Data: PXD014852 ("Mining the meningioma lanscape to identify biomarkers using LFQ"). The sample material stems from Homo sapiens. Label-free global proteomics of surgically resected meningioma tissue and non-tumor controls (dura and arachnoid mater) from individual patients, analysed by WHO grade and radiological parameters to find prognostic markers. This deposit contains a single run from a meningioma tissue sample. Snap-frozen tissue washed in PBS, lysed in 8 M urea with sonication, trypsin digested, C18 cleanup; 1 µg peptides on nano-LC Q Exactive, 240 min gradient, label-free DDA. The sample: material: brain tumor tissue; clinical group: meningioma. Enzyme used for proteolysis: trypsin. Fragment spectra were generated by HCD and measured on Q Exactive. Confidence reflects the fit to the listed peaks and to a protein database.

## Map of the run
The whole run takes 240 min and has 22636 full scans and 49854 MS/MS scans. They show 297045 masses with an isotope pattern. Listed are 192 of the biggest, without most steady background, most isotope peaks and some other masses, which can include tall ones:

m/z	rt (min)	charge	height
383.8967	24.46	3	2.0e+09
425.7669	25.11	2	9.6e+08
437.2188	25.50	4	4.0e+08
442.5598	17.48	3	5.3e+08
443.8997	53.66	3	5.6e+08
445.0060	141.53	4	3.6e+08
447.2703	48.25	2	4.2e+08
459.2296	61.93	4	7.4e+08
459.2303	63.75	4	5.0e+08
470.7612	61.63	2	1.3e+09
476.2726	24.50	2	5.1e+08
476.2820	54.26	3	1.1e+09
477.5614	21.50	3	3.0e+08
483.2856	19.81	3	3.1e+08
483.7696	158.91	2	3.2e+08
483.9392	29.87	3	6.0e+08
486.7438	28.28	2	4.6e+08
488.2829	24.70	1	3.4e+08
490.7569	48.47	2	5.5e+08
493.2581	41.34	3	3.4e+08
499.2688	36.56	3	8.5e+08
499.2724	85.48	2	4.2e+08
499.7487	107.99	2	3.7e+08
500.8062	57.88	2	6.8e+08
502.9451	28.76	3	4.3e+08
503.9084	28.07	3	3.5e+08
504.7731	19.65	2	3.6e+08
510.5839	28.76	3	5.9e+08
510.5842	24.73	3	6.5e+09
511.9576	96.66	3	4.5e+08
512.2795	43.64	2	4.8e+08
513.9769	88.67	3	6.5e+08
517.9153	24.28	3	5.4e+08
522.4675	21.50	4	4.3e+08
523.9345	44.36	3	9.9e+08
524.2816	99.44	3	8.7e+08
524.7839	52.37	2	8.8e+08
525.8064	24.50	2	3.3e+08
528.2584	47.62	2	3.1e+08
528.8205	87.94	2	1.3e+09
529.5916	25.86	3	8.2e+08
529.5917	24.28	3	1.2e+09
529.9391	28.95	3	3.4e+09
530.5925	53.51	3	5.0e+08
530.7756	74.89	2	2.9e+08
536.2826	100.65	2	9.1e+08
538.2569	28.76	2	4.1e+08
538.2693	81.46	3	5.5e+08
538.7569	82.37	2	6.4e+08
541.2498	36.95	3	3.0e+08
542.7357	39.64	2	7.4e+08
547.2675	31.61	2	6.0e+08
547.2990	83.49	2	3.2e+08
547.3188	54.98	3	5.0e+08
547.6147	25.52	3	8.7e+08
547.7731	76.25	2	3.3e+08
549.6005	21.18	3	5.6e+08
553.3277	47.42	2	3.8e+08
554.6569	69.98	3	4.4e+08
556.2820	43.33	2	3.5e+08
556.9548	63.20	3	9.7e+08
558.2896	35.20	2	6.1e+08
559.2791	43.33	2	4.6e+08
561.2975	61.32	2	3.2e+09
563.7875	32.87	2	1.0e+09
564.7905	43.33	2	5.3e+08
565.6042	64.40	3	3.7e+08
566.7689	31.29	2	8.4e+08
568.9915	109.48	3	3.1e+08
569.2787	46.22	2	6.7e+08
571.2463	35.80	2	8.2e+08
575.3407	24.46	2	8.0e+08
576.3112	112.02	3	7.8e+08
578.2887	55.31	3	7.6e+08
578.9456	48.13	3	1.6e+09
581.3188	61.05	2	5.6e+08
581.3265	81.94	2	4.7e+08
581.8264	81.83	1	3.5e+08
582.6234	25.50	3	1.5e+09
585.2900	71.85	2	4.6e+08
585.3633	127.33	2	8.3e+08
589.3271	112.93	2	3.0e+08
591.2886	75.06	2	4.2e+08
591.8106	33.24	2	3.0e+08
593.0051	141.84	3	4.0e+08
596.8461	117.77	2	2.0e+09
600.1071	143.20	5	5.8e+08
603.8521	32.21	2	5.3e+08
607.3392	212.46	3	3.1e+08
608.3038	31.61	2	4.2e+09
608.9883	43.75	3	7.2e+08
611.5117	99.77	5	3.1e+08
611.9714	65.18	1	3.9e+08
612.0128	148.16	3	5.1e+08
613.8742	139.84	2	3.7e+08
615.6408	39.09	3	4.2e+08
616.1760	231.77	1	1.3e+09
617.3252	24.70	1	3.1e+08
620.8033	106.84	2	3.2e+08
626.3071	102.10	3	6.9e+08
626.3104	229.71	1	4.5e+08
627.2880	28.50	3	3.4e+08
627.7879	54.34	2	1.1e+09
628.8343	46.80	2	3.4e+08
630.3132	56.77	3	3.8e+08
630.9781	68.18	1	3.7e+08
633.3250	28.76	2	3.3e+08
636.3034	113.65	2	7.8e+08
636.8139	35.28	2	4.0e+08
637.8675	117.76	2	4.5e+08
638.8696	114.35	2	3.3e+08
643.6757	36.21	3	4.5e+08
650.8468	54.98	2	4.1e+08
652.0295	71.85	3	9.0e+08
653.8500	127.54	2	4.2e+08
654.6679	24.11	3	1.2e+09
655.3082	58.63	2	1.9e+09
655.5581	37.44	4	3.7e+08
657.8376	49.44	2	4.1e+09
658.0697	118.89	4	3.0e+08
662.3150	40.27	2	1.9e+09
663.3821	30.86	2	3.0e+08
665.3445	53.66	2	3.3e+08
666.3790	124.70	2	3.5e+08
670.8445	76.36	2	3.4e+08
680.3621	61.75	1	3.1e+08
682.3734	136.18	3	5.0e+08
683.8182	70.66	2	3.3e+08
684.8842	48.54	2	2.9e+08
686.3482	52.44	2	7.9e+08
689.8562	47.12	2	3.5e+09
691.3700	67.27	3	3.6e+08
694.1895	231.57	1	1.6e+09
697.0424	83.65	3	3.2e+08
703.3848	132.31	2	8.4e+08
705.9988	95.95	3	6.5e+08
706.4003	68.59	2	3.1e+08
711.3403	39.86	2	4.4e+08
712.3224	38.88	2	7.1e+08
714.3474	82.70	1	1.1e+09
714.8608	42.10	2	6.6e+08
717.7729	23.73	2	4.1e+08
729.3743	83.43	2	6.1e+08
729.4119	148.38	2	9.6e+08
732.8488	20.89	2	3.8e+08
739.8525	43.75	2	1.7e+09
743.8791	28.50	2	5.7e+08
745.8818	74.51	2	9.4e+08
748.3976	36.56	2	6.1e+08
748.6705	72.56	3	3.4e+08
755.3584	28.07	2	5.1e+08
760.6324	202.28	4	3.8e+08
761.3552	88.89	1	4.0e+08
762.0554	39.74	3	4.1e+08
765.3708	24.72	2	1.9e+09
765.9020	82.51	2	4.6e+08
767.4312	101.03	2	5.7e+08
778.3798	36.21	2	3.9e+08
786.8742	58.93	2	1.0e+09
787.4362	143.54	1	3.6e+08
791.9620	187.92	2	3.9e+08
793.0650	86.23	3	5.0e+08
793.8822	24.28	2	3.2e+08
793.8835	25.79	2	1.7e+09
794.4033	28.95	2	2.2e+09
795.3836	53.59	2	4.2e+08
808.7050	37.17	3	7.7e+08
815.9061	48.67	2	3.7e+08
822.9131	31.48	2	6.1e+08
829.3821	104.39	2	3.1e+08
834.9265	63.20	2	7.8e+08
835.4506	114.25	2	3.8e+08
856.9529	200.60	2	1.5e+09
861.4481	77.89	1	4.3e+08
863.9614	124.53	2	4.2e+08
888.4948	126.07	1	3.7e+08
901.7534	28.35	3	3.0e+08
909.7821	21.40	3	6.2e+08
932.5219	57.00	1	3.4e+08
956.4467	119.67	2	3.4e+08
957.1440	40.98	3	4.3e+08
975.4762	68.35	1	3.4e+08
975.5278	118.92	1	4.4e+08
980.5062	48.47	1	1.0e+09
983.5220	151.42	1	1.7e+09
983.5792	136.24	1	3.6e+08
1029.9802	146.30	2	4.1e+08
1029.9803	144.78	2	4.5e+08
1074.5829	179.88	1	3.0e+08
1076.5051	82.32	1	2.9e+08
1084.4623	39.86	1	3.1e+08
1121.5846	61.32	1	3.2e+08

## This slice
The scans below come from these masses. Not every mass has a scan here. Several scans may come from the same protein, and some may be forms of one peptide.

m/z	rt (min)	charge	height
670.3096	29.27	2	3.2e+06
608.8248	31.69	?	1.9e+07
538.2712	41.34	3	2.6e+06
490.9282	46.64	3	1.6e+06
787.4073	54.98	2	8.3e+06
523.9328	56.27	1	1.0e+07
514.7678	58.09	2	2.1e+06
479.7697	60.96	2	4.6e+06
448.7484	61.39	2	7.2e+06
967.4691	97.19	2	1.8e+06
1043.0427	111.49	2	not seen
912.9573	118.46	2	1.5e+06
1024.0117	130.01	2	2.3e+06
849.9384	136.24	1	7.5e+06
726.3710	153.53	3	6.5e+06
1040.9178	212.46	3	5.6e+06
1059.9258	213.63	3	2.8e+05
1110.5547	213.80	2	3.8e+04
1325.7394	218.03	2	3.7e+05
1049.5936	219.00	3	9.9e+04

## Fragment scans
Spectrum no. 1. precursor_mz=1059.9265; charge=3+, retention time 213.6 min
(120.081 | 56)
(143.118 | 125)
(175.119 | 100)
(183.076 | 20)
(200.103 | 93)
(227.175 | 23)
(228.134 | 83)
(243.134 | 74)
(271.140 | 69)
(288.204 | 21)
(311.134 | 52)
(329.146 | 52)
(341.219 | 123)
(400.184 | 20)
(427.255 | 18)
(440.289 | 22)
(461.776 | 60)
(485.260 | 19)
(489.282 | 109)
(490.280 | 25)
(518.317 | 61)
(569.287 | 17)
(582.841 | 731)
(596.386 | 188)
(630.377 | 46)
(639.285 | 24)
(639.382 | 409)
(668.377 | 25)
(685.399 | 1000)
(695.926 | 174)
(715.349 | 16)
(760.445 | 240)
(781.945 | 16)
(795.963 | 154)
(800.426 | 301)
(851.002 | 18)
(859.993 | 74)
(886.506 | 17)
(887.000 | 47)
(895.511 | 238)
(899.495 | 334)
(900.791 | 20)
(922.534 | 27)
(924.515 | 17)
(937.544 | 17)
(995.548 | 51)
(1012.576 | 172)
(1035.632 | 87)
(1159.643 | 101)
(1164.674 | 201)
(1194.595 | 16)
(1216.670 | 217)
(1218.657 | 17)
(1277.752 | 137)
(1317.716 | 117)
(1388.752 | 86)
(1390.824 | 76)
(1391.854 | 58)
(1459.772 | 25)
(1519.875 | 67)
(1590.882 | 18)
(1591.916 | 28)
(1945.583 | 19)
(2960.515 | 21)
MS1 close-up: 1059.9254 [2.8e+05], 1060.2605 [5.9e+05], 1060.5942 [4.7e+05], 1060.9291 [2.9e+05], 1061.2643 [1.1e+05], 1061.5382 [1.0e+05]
Interpretation: [+57.0215]-IGLVRPGTALELLEAQAATGFIVDPVSNLR, 0.70
What each peak is: immonium F (120.081), a1 (143.118), y1 (175.119), internal AQ (200.103), internal LL (227.175), b2 (228.134), internal LE (243.134), internal AQA (271.140), y2 (288.204), internal EAQ-H2O (311.134), internal EAQ (329.146), b3 (341.219), internal EAQA (400.184), internal ALEL (427.255), b4 (440.289), b9²⁺ (461.776), internal ELLE (485.260), y4 (489.282), b10²⁺ (518.317), b11²⁺ (582.841), b5 (596.386), b12-H2O²⁺ (630.377), b12²⁺ (639.382), y6-NH3 (668.377), y6 (685.399), b13²⁺ (695.926), b14²⁺ (760.445), b15²⁺ (795.963), y7 (800.426), b16²⁺ (859.993), b17-H2O²⁺ (886.506), b17-NH3²⁺ (887.000), b17²⁺ (895.511), y8 (899.495), y9-NH3 (995.548), y9 (1012.576), b10 (1035.632), y10 (1159.643), b11 (1164.674), y11 (1216.670), b12 (1277.752), y12 (1317.716), y13 (1388.752), b13 (1390.824), y14 (1459.772), b14 (1519.875)

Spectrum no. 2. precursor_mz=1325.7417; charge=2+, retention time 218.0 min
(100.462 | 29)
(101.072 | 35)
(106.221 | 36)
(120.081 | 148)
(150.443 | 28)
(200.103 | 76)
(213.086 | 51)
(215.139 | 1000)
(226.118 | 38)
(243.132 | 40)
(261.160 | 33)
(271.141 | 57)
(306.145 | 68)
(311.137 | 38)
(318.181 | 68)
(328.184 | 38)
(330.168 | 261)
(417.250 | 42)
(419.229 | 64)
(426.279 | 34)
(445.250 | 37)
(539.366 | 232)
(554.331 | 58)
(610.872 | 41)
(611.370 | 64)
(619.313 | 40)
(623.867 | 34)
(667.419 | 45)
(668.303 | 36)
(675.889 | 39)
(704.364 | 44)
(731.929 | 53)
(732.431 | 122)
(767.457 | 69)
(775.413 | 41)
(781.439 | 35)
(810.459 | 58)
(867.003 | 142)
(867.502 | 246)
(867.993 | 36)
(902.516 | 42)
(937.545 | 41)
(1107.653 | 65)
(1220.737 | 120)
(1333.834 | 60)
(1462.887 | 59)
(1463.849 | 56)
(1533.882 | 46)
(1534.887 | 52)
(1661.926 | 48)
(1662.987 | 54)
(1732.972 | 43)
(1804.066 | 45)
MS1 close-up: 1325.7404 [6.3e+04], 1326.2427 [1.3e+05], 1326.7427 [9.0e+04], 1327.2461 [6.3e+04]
Interpretation: IGLVRPGTALELLEAQAATGFIVDPV, 0.90
What each peak is: immonium Q (101.072), immonium F (120.081), internal AQ (200.103), internal DP (213.086), y2 (215.139), internal LE (243.132), internal FI (261.160), internal AQA (271.141), internal TGF (306.145), internal GFI (318.181), y3 (330.168), internal GFIV (417.250), internal TGFI (419.229), b5 (539.366), b13²⁺ (667.419), b14²⁺ (731.929), b15²⁺ (767.457), b17²⁺ (867.003), b17²⁺ isotope (867.502), b18²⁺ (902.516), b11 (1107.653), b12 (1220.737), b13 (1333.834), b14 (1462.887), b15 (1533.882), b15 isotope (1534.887), b16 (1661.926), b17 (1732.972), b18 (1804.066)

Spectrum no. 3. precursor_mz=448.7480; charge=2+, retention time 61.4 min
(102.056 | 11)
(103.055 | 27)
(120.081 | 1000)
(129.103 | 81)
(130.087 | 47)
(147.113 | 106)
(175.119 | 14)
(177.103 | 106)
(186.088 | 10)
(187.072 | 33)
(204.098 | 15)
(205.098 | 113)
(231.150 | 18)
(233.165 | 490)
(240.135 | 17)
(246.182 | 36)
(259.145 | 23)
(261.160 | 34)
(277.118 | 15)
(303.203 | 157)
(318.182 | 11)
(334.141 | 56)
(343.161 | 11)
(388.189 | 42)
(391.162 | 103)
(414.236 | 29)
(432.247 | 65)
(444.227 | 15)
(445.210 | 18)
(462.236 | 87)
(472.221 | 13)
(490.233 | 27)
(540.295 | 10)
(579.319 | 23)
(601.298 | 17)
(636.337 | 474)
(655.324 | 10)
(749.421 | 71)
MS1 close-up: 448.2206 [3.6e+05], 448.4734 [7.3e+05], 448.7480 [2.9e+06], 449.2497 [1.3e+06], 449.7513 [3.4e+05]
Interpretation: FIGFEGVK, 0.99
What each peak is: immonium E (102.056), immonium F (120.081), y1-H2O (129.103), y1-NH3 (130.087), y1 (147.113), internal GF-CO (177.103), internal EG (187.072), internal GF (205.098), a2 (233.165), y2 (246.182), b2 (261.160), internal FE (277.118), y3 (303.203), b3 (318.182), internal GFE (334.141), internal GFEG (391.162), y4-H2O (414.236), y4 (432.247), y5 (579.319), y6 (636.337), y7 (749.421)

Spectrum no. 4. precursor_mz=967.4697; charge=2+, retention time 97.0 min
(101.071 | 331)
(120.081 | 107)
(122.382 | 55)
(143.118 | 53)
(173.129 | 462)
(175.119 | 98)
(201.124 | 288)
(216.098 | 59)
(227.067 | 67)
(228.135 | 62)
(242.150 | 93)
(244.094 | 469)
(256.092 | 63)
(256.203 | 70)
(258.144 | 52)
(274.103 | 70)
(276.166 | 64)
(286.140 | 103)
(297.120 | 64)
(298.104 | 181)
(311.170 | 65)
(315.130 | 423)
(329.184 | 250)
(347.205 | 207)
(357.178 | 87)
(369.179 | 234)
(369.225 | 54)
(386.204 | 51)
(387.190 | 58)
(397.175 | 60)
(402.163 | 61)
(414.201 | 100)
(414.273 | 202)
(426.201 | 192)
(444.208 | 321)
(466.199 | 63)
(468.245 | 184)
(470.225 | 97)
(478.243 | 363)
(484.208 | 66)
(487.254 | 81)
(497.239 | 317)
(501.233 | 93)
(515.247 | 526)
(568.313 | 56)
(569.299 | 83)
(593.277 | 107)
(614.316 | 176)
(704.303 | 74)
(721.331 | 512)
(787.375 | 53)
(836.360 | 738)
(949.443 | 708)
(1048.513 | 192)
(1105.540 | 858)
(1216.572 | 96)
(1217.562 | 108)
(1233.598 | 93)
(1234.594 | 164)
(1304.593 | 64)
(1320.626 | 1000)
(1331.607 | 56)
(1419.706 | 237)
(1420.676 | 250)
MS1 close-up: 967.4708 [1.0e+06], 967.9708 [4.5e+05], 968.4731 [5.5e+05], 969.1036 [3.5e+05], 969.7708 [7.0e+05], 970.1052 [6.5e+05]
Interpretation: SLQDAVSQGVIDQDMATR, 0.99
What each peak is: immonium Q (101.071), a2 (173.129), y1 (175.119), b2 (201.124), internal SQ (216.098), internal LQ (242.150), internal QD (244.094), internal AVS (258.144), y2 (276.166), internal DAV (286.140), b3-H2O (311.170), internal QDA (315.130), b3 (329.184), y3 (347.205), internal LQD (357.178), internal AVSQ (386.204), internal QDAV (414.201), b4-H2O (426.201), b4 (444.208), y4 (478.243), a5 (487.254), b5-H2O (497.239), b5 (515.247), y5 (593.277), b6 (614.316), y6-NH3 (704.303), y6 (721.331), y7 (836.360), y8 (949.443), y9 (1048.513), y10 (1105.540), y11-NH3 (1216.572), y11 (1233.598), y12 (1320.626), y13 (1419.706)

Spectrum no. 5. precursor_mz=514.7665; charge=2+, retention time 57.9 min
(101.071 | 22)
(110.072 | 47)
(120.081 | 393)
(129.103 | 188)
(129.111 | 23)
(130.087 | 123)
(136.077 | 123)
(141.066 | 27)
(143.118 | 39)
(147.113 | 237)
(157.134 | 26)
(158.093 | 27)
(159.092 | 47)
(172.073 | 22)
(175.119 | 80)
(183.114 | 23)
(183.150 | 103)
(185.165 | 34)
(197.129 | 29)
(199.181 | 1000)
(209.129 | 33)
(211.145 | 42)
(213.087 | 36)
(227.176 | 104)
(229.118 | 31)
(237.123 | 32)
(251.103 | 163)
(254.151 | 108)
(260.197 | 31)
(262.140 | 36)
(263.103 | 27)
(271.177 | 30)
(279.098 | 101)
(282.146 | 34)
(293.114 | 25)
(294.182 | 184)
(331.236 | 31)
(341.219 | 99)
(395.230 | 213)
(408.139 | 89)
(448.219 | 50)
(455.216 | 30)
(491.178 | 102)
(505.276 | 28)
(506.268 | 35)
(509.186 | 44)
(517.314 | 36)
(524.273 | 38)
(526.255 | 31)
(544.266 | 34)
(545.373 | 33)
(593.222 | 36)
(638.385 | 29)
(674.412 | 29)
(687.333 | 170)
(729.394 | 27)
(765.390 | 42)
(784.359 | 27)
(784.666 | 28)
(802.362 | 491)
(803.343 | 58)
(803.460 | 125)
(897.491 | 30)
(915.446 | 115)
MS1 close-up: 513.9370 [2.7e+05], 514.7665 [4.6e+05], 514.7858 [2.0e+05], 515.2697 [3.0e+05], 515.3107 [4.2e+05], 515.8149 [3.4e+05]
Interpretation: LIDYETFK, 0.99
What each peak is: immonium F (120.081), y1-H2O (129.103), y1-NH3 (130.087), immonium Y (136.077), y1 (147.113), a2 (199.181), b2 (227.176), internal ID (229.118), internal DY-CO (251.103), internal DY (279.098), internal YE (293.114), y2 (294.182), y3 (395.230), internal DYE (408.139), internal DYET (509.186), y4 (524.273), y5 (687.333), y6-H2O (784.359), y6 (802.362), y7 (915.446)

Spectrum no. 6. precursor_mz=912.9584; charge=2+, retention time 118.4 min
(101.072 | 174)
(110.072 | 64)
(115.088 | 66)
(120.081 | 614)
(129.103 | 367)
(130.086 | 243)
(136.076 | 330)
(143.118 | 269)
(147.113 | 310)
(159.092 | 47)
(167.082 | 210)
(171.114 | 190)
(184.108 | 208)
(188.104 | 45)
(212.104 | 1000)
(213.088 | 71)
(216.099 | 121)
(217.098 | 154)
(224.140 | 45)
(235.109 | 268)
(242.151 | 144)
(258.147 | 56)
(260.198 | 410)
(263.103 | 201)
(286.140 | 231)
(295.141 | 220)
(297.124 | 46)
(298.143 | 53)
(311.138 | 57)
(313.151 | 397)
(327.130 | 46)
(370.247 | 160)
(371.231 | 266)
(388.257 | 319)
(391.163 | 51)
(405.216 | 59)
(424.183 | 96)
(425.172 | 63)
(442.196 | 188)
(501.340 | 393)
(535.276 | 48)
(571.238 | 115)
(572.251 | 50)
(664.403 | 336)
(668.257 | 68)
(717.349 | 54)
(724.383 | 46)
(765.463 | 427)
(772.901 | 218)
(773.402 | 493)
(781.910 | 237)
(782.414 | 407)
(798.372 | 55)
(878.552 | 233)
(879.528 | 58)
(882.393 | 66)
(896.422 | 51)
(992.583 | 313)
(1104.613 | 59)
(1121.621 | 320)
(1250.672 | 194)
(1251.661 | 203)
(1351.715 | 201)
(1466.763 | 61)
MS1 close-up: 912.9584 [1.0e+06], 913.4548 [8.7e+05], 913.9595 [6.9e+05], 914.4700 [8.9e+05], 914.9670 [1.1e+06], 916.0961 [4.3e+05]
Interpretation: FDPNTEENLTYLQLK, 0.99
What each peak is: immonium Q (101.072), immonium F (120.081), y1-H2O (129.103), y1-NH3 (130.086), immonium Y (136.076), y1 (147.113), internal PN-CO (184.108), internal NT-CO (188.104), internal PN (212.104), internal DP (213.088), internal NT (216.099), a2 (235.109), internal LQ (242.151), y2 (260.198), b2 (263.103), internal PNT-H2O (295.141), internal PNT (313.151), internal DPN (327.130), y3-H2O (370.247), y3-NH3 (371.231), y3 (388.257), internal YLQ (405.216), internal PNTE (442.196), y4 (501.340), internal PNTEE (571.238), y5 (664.403), y12-H2O²⁺ (724.383), y6 (765.463), y13-H2O²⁺ (772.901), y13-NH3²⁺ (773.402), y13²⁺ (781.910), y13²⁺ isotope (782.414), y8 (992.583), y9-NH3 (1104.613), y9 (1121.621), y10 (1250.672), y11 (1351.715)

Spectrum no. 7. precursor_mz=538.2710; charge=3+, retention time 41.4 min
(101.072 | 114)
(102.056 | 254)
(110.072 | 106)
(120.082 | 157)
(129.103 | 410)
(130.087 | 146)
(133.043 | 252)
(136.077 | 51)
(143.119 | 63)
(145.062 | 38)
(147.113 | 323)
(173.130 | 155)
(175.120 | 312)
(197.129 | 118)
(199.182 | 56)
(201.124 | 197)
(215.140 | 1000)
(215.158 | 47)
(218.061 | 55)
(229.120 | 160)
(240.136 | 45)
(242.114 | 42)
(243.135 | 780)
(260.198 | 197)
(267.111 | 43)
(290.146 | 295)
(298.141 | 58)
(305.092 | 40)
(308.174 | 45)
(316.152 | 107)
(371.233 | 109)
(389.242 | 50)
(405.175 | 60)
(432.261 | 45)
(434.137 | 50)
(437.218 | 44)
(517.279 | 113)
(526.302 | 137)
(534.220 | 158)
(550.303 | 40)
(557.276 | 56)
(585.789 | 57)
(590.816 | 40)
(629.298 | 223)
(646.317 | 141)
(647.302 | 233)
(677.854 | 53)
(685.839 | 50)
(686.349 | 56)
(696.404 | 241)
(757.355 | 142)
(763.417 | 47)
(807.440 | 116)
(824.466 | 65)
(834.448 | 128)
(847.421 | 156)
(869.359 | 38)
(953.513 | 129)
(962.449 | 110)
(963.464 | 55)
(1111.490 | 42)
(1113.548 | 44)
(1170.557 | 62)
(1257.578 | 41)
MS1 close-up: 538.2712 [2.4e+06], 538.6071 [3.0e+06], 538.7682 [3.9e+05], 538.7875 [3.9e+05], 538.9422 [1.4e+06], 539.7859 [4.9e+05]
Interpretation: LELSGC[+57.0215]EQGLHEIK, 0.99
What each peak is: immonium Q (101.072), immonium E (102.056), immonium H (110.072), y1-H2O (129.103), y1-NH3 (130.087), immonium C(cam) (133.043), internal SG (145.062), y1 (147.113), internal LS-CO (173.130), internal LS (201.124), a2 (215.140), internal GC[+57.0215] (218.061), b2 (243.135), y2 (260.198), internal HE (267.111), internal SGC[+57.0215] (305.092), internal GLH (308.174), y3-H2O (371.233), y3 (389.242), internal SGC[+57.0215]E (434.137), internal GLHE (437.218), y4 (526.302), y9²⁺ (557.276), y10²⁺ (585.789), y11²⁺ (629.298), y12²⁺ (685.839), y6 (696.404), y7-NH3 (807.440), y7 (824.466), y8 (953.513), y9 (1113.548), y10 (1170.557), y11 (1257.578)

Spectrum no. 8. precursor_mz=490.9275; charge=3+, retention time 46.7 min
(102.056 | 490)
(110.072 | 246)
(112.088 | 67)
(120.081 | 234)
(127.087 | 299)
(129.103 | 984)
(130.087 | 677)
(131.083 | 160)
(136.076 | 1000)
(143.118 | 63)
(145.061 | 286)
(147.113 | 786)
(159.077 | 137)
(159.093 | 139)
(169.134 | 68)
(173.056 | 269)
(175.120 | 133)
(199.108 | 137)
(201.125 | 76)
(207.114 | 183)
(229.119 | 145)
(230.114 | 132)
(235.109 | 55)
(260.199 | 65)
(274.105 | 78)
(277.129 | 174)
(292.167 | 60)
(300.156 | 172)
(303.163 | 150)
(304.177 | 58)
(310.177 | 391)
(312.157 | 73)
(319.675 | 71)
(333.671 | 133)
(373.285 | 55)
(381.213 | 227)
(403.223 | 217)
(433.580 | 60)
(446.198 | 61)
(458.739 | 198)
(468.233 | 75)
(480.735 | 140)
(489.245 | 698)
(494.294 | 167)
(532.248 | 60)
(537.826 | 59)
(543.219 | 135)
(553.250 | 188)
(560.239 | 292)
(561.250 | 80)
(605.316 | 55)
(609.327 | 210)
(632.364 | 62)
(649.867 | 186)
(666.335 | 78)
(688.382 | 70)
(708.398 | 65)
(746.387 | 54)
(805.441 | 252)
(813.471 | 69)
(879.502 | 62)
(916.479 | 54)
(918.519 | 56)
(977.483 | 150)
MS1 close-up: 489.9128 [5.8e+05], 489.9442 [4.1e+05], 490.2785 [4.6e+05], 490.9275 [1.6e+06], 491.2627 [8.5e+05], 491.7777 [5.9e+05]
Interpretation: [+43.0058]-ESHRLPVDIAYK, 0.90
What each peak is: immonium E (102.056), immonium H (110.072), immonium R-NH3 (112.088), y1-H2O (129.103), y1-NH3 (130.087), immonium Y (136.076), a1 (145.061), y1 (147.113), b1 (173.056), internal DI-CO (201.125), internal AY-CO (207.114), internal DI (229.119), internal AY (235.109), b4²⁺ (277.129), y2-H2O (292.167), internal DIA (300.156), y2 (310.177), internal PVD (312.157), b5²⁺ (333.671), y3 (381.213), y11³⁺ (433.580), b8-NH3²⁺ (480.735), b8²⁺ (489.245), y4 (494.294), y9²⁺ (537.826), b4 (553.250), y5 (609.327), y11²⁺ (649.867), b5 (666.335), y6 (708.398), y7 (805.441), b8 (977.483)

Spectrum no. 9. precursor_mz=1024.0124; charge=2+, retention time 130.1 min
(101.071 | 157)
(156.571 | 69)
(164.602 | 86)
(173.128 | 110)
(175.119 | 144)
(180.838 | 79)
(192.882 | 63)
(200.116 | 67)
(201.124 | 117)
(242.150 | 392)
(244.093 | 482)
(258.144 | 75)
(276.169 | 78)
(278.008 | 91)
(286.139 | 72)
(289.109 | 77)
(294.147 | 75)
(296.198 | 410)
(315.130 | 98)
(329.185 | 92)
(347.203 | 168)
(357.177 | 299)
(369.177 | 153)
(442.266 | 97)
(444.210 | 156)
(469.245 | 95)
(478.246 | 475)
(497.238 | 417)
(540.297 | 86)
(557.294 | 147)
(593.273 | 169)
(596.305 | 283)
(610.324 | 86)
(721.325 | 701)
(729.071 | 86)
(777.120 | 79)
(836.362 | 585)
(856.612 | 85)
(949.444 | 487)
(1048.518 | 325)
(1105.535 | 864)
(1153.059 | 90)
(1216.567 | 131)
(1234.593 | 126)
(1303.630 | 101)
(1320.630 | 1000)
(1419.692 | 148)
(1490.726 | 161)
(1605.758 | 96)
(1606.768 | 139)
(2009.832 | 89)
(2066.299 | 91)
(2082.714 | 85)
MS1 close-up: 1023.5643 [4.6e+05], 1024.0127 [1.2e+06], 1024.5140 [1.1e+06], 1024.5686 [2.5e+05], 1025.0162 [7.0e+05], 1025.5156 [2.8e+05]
Against scan 4, this peptide measures about 113.09 Da heavier. Recurring here: scan 4's y5, y6, y7, y8, y9, y10, y12 and y13. Shifted by that mass: scan 4's b3 to 442.266 (b4 here), b4 to 557.294 (b5 here).
Interpretation: LSLQDAVSQGVIDQDMATR, 0.99
What each peak is: immonium Q (101.071), a2 (173.128), y1 (175.119), b2 (201.124), internal LQ (242.150), internal QD (244.093), internal AVS (258.144), y2 (276.169), internal DAV (286.139), b3-H2O (296.198), internal QDA (315.130), internal SLQ (329.185), y3 (347.203), internal LQD (357.177), b4 (442.266), internal SLQD (444.210), y4 (478.246), b5 (557.294), y5 (593.273), b6-H2O (610.324), y6 (721.325), y7 (836.362), y8 (949.444), y9 (1048.518), y10 (1105.535), y11-NH3 (1216.567), y12 (1320.630), y13 (1419.692), y14 (1490.726), y15 (1605.758), y15 isotope (1606.768)

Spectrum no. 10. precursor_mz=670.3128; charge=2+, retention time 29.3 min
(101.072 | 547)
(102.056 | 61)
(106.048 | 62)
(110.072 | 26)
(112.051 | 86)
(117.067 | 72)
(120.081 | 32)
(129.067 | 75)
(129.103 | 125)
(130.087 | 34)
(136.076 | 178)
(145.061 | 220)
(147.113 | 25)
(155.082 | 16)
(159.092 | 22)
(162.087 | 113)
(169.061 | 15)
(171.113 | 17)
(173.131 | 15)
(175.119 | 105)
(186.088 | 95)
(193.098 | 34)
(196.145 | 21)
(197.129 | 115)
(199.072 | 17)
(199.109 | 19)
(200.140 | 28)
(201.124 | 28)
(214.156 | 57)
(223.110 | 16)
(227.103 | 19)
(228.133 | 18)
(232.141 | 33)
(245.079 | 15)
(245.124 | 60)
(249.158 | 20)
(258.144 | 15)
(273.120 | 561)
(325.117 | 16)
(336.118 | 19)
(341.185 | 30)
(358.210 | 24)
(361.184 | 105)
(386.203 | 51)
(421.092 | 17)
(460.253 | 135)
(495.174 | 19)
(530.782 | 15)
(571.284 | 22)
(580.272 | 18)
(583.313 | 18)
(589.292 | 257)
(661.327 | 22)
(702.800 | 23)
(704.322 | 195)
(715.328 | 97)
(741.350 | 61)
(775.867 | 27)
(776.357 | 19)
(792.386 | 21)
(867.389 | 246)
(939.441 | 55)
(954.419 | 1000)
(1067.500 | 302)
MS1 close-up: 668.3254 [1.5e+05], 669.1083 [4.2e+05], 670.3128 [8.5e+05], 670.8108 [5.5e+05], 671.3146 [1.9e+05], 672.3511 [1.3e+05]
Interpretation: SGQISYDEVGER, 0.99
What each peak is: immonium Q (101.072), immonium E (102.056), a2 (117.067), immonium Y (136.076), b2 (145.061), internal IS-CO (173.131), y1 (175.119), internal GQ (186.088), internal IS (201.124), internal DE (245.079), a3 (245.124), b3 (273.120), a4 (358.210), y3 (361.184), b4 (386.203), y4 (460.253), internal SYDE (495.174), y5-H2O (571.284), y5 (589.292), y6 (704.322), y7 (867.389), y8 (954.419), y9 (1067.500)

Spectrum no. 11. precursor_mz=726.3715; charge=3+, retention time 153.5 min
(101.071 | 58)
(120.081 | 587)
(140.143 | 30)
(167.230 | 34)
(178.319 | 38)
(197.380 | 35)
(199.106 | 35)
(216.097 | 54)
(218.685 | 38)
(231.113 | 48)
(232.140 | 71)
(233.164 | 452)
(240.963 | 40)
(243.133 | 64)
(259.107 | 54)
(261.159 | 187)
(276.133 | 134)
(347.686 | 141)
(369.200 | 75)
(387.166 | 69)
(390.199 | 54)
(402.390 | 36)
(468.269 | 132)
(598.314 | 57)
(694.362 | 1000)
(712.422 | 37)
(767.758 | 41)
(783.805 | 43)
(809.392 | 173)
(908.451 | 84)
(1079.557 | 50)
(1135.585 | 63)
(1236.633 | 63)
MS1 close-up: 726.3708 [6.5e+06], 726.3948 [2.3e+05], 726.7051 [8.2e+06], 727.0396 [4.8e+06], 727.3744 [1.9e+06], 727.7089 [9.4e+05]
Interpretation: FLEFQYLTGGLVDPEVHGR, 0.99
What each peak is: immonium Q (101.071), immonium F (120.081), internal TGG (216.097), y2 (232.140), a2 (233.164), internal LE (243.133), b2 (261.159), internal FQ (276.133), y6²⁺ (347.686), y3 (369.200), b3 (390.199), y4 (468.269), y6 (694.362), y7 (809.392), y8 (908.451), y11 (1135.585), y12 (1236.633)

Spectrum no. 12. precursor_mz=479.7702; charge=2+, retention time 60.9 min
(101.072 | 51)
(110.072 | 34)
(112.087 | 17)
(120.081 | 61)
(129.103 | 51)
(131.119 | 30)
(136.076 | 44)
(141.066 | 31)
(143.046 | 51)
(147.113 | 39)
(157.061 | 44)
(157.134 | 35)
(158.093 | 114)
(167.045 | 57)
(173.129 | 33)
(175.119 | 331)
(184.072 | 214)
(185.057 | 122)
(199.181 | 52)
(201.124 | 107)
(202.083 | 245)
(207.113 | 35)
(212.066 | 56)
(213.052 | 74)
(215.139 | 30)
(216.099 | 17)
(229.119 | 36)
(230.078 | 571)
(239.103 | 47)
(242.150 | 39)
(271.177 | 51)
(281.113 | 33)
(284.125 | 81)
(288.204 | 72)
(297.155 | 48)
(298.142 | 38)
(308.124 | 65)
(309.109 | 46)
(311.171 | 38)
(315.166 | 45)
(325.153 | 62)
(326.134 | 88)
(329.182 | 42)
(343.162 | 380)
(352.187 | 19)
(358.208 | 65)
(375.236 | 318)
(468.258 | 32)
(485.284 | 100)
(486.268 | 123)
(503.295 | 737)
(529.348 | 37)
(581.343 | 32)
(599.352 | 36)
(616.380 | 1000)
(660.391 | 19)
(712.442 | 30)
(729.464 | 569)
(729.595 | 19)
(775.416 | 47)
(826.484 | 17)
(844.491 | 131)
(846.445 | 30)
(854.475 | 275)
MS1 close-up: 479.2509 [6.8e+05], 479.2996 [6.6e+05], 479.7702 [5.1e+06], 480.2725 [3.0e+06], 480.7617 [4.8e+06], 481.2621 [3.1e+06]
Interpretation: NDLLQSLR, 0.99
What each peak is: immonium Q (101.072), immonium R-NH3 (112.087), y1-NH3 (158.093), internal SL-CO (173.129), y1 (175.119), internal SL (201.124), a2 (202.083), b2-H2O (212.066), b2-NH3 (213.052), internal QS (216.099), internal DL (229.119), b2 (230.078), internal LQ (242.150), y2-NH3 (271.177), y2 (288.204), internal LQS-H2O (311.171), a3 (315.166), b3-H2O (325.153), b3-NH3 (326.134), internal LQS (329.182), b3 (343.162), y3-NH3 (358.208), y3 (375.236), y4-H2O (485.284), y4-NH3 (486.268), y4 (503.295), y5-NH3 (599.352), y5 (616.380), y6-NH3 (712.442), y6 (729.464), y7-H2O (826.484), y7 (844.491)

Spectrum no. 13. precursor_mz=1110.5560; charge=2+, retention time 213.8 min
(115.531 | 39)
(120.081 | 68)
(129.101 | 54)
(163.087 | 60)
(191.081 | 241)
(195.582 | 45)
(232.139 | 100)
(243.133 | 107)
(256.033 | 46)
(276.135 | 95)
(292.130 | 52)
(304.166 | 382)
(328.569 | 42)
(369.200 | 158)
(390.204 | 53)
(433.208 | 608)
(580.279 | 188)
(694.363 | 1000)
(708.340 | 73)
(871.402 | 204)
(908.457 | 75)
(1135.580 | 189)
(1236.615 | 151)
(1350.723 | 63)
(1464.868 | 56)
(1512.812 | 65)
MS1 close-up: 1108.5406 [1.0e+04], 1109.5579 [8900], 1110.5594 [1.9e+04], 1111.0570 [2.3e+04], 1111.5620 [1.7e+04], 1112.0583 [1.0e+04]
Against scan 11, the neutral mass is about 43.00 Da heavier. Recurring here: that scan's y2, y3, y6, y8, y11 and y12. Moved by the same mass: scan 11's b2 to 304.166, b3 to 433.208.
Interpretation: [+43.0058]-FLEFQYLTGGLVDPEVHGR, 0.90
What each peak is: immonium F (120.081), a1 (163.087), b1 (191.081), y2 (232.139), internal LE (243.133), internal FQ (276.135), internal QY (292.130), b2 (304.166), y3 (369.200), internal LEF (390.204), b3 (433.208), b4 (580.279), y6 (694.363), b5 (708.340), b6 (871.402), y8 (908.457), y11 (1135.580), y12 (1236.615)

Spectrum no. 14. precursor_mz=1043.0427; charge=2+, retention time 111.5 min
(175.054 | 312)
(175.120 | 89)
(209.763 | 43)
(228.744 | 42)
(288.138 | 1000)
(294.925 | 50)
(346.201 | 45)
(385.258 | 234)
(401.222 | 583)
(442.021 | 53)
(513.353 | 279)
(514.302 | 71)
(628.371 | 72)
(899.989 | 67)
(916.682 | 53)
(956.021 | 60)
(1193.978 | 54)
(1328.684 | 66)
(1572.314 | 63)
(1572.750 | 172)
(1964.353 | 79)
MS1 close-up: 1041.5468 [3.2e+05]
Interpretation: [+43.0058]-MILIQDGSQNTNVDKPLR, 0.90
What each peak is: b1 (175.054), y1 (175.120), b2 (288.138), y3 (385.258), b3 (401.222), y4 (513.353), b4 (514.302), y17²⁺ (956.021), y12 (1328.684), b14 (1572.750)

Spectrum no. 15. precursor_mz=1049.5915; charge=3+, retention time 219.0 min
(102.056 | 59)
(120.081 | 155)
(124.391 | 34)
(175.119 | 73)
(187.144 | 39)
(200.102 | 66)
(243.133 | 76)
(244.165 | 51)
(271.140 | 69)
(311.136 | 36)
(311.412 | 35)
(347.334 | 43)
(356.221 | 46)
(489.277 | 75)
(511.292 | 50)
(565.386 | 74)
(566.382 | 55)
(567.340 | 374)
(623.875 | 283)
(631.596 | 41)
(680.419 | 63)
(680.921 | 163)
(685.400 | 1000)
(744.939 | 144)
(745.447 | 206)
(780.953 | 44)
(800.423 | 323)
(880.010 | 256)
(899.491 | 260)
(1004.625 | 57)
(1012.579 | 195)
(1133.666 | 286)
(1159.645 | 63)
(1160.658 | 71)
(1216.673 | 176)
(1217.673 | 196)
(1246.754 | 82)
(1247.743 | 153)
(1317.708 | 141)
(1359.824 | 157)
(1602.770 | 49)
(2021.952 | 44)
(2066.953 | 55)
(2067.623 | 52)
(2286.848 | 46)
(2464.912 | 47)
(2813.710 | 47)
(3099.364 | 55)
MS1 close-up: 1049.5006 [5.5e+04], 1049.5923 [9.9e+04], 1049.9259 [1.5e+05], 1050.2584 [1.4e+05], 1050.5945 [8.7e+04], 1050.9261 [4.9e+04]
Interpretation: [+26.0157]-IGLVRPGTALELLEAQAATGFIVDPVSNLR, 0.65
What each peak is: immonium E (102.056), immonium F (120.081), y1 (175.119), internal AQ (200.102), internal LE (243.133), internal AQA (271.140), internal LEL (356.221), y4 (489.277), b5 (565.386), b11²⁺ (567.340), b12²⁺ (623.875), b13²⁺ (680.419), y6 (685.400), b14²⁺ (744.939), b14²⁺ isotope (745.447), y7 (800.423), b17²⁺ (880.010), y8 (899.491), b10 (1004.625), y9 (1012.579), b11 (1133.666), y10 (1159.645), y10 isotope (1160.658), y11 (1216.673), y11 isotope (1217.673), b12 (1246.754), y12 (1317.708), b13 (1359.824)

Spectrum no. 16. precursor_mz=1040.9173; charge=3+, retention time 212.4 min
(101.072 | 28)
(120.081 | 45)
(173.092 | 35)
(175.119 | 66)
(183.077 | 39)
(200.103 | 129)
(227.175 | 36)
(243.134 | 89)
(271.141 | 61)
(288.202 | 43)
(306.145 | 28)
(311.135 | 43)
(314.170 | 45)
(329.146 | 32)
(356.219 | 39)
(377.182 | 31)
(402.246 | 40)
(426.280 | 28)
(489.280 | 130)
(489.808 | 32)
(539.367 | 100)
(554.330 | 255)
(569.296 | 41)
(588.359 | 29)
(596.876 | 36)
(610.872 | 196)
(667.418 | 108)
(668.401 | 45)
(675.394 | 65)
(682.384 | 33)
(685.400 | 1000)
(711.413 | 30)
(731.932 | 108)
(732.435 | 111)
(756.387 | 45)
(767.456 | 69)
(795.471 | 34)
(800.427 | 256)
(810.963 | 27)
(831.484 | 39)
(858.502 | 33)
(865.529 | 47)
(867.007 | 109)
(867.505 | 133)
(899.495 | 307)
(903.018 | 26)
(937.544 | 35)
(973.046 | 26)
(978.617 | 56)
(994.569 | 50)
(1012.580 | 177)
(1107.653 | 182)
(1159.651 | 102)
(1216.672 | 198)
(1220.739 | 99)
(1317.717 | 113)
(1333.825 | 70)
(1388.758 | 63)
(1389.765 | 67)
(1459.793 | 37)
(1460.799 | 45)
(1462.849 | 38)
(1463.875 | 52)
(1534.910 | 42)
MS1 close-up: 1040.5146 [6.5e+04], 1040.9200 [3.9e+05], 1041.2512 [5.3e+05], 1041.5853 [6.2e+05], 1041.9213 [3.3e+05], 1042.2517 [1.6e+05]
Against scan 2, this peptide measures about 470.26 Da heavier. Recurring here: scan 2's b5, b11, b12, b13, b13²⁺, b14²⁺, b15²⁺ and b17²⁺. Moved by the same mass: scan 2's y2 to 685.400 (y6 here), y3 to 800.427 (y7 here).
Interpretation: IGLVRPGTALELLEAQAATGFIVDPVSNLR, 0.99
What each peak is: immonium Q (101.072), immonium F (120.081), internal TA (173.092), y1 (175.119), internal AQ (200.103), internal LL (227.175), internal LE (243.134), internal AQA (271.141), y2 (288.202), internal TGF (306.145), internal EAQ-H2O (311.135), internal ALE (314.170), internal EAQ (329.146), internal LEL (356.219), internal ATGF (377.182), y3 (402.246), internal GLVR (426.280), y4 (489.280), b10²⁺ (489.808), b5 (539.367), b11²⁺ (554.330), internal PGTALE (569.296), b12²⁺ (610.872), b13²⁺ (667.418), y6 (685.400), b14²⁺ (731.932), b14²⁺ isotope (732.435), b15²⁺ (767.456), y7 (800.427), b16²⁺ (831.484), b9 (865.529), b17²⁺ (867.007), b17²⁺ isotope (867.505), y8 (899.495), b20-NH3²⁺ (973.046), b10 (978.617), y9-H2O (994.569), y9 (1012.580), b11 (1107.653), y10 (1159.651), y11 (1216.672), b12 (1220.739), y12 (1317.717), b13 (1333.825), y13 (1388.758), y13 isotope (1389.765), y14 (1459.793), y14 isotope (1460.799)

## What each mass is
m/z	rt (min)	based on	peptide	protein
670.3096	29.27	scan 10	SGQISYDEVGER	DSP
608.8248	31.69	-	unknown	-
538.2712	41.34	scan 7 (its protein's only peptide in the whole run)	LELSGC[+57.0215]EQGLHEIK	MGMT (rests on one peptide)
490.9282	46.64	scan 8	[+43.0058]-ESHRLPVDIAYK	DSP
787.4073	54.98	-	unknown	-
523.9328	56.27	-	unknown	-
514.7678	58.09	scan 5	LIDYETFK	DSP
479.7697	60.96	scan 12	NDLLQSLR	KHSRP
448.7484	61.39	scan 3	FIGFEGVK	DSP
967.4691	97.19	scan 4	SLQDAVSQGVIDQDMATR	DSP
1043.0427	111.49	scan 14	[+43.0058]-MILIQDGSQNTNVDKPLR	KHSRP
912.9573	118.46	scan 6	FDPNTEENLTYLQLK	DSP
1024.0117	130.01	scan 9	LSLQDAVSQGVIDQDMATR	DSP
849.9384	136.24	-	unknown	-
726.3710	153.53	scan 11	FLEFQYLTGGLVDPEVHGR	DSP
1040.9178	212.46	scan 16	IGLVRPGTALELLEAQAATGFIVDPVSNLR	DSP
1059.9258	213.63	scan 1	[+57.0215]-IGLVRPGTALELLEAQAATGFIVDPVSNLR (uncertain)	DSP, if the peptide is right
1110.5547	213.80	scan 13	[+43.0058]-FLEFQYLTGGLVDPEVHGR	DSP
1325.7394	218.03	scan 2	IGLVRPGTALELLEAQAATGFIVDPV	DSP
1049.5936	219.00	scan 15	[+26.0157]-IGLVRPGTALELLEAQAATGFIVDPVSNLR (uncertain)	DSP, if the peptide is right

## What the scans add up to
- Scans 2, 3, 4, 5, 6, 8, 9, 10, 11, 13 and 16: 10 peptides of Desmoplakin (DSP, P15924). These scans cover residues 2238-2249, 2280-2309, 2382-2393, 2416-2430, 2487-2494, 2669-2687, 2695-2702 and 2726-2744 of its 2871 residues. Scans 1 and 15 may belong here too.
- Scans 12 and 14: 2 peptides of Far upstream element-binding protein 2 (KHSRP, Q92945). These scans cover residues 267-284 and 387-394 of its 711 residues.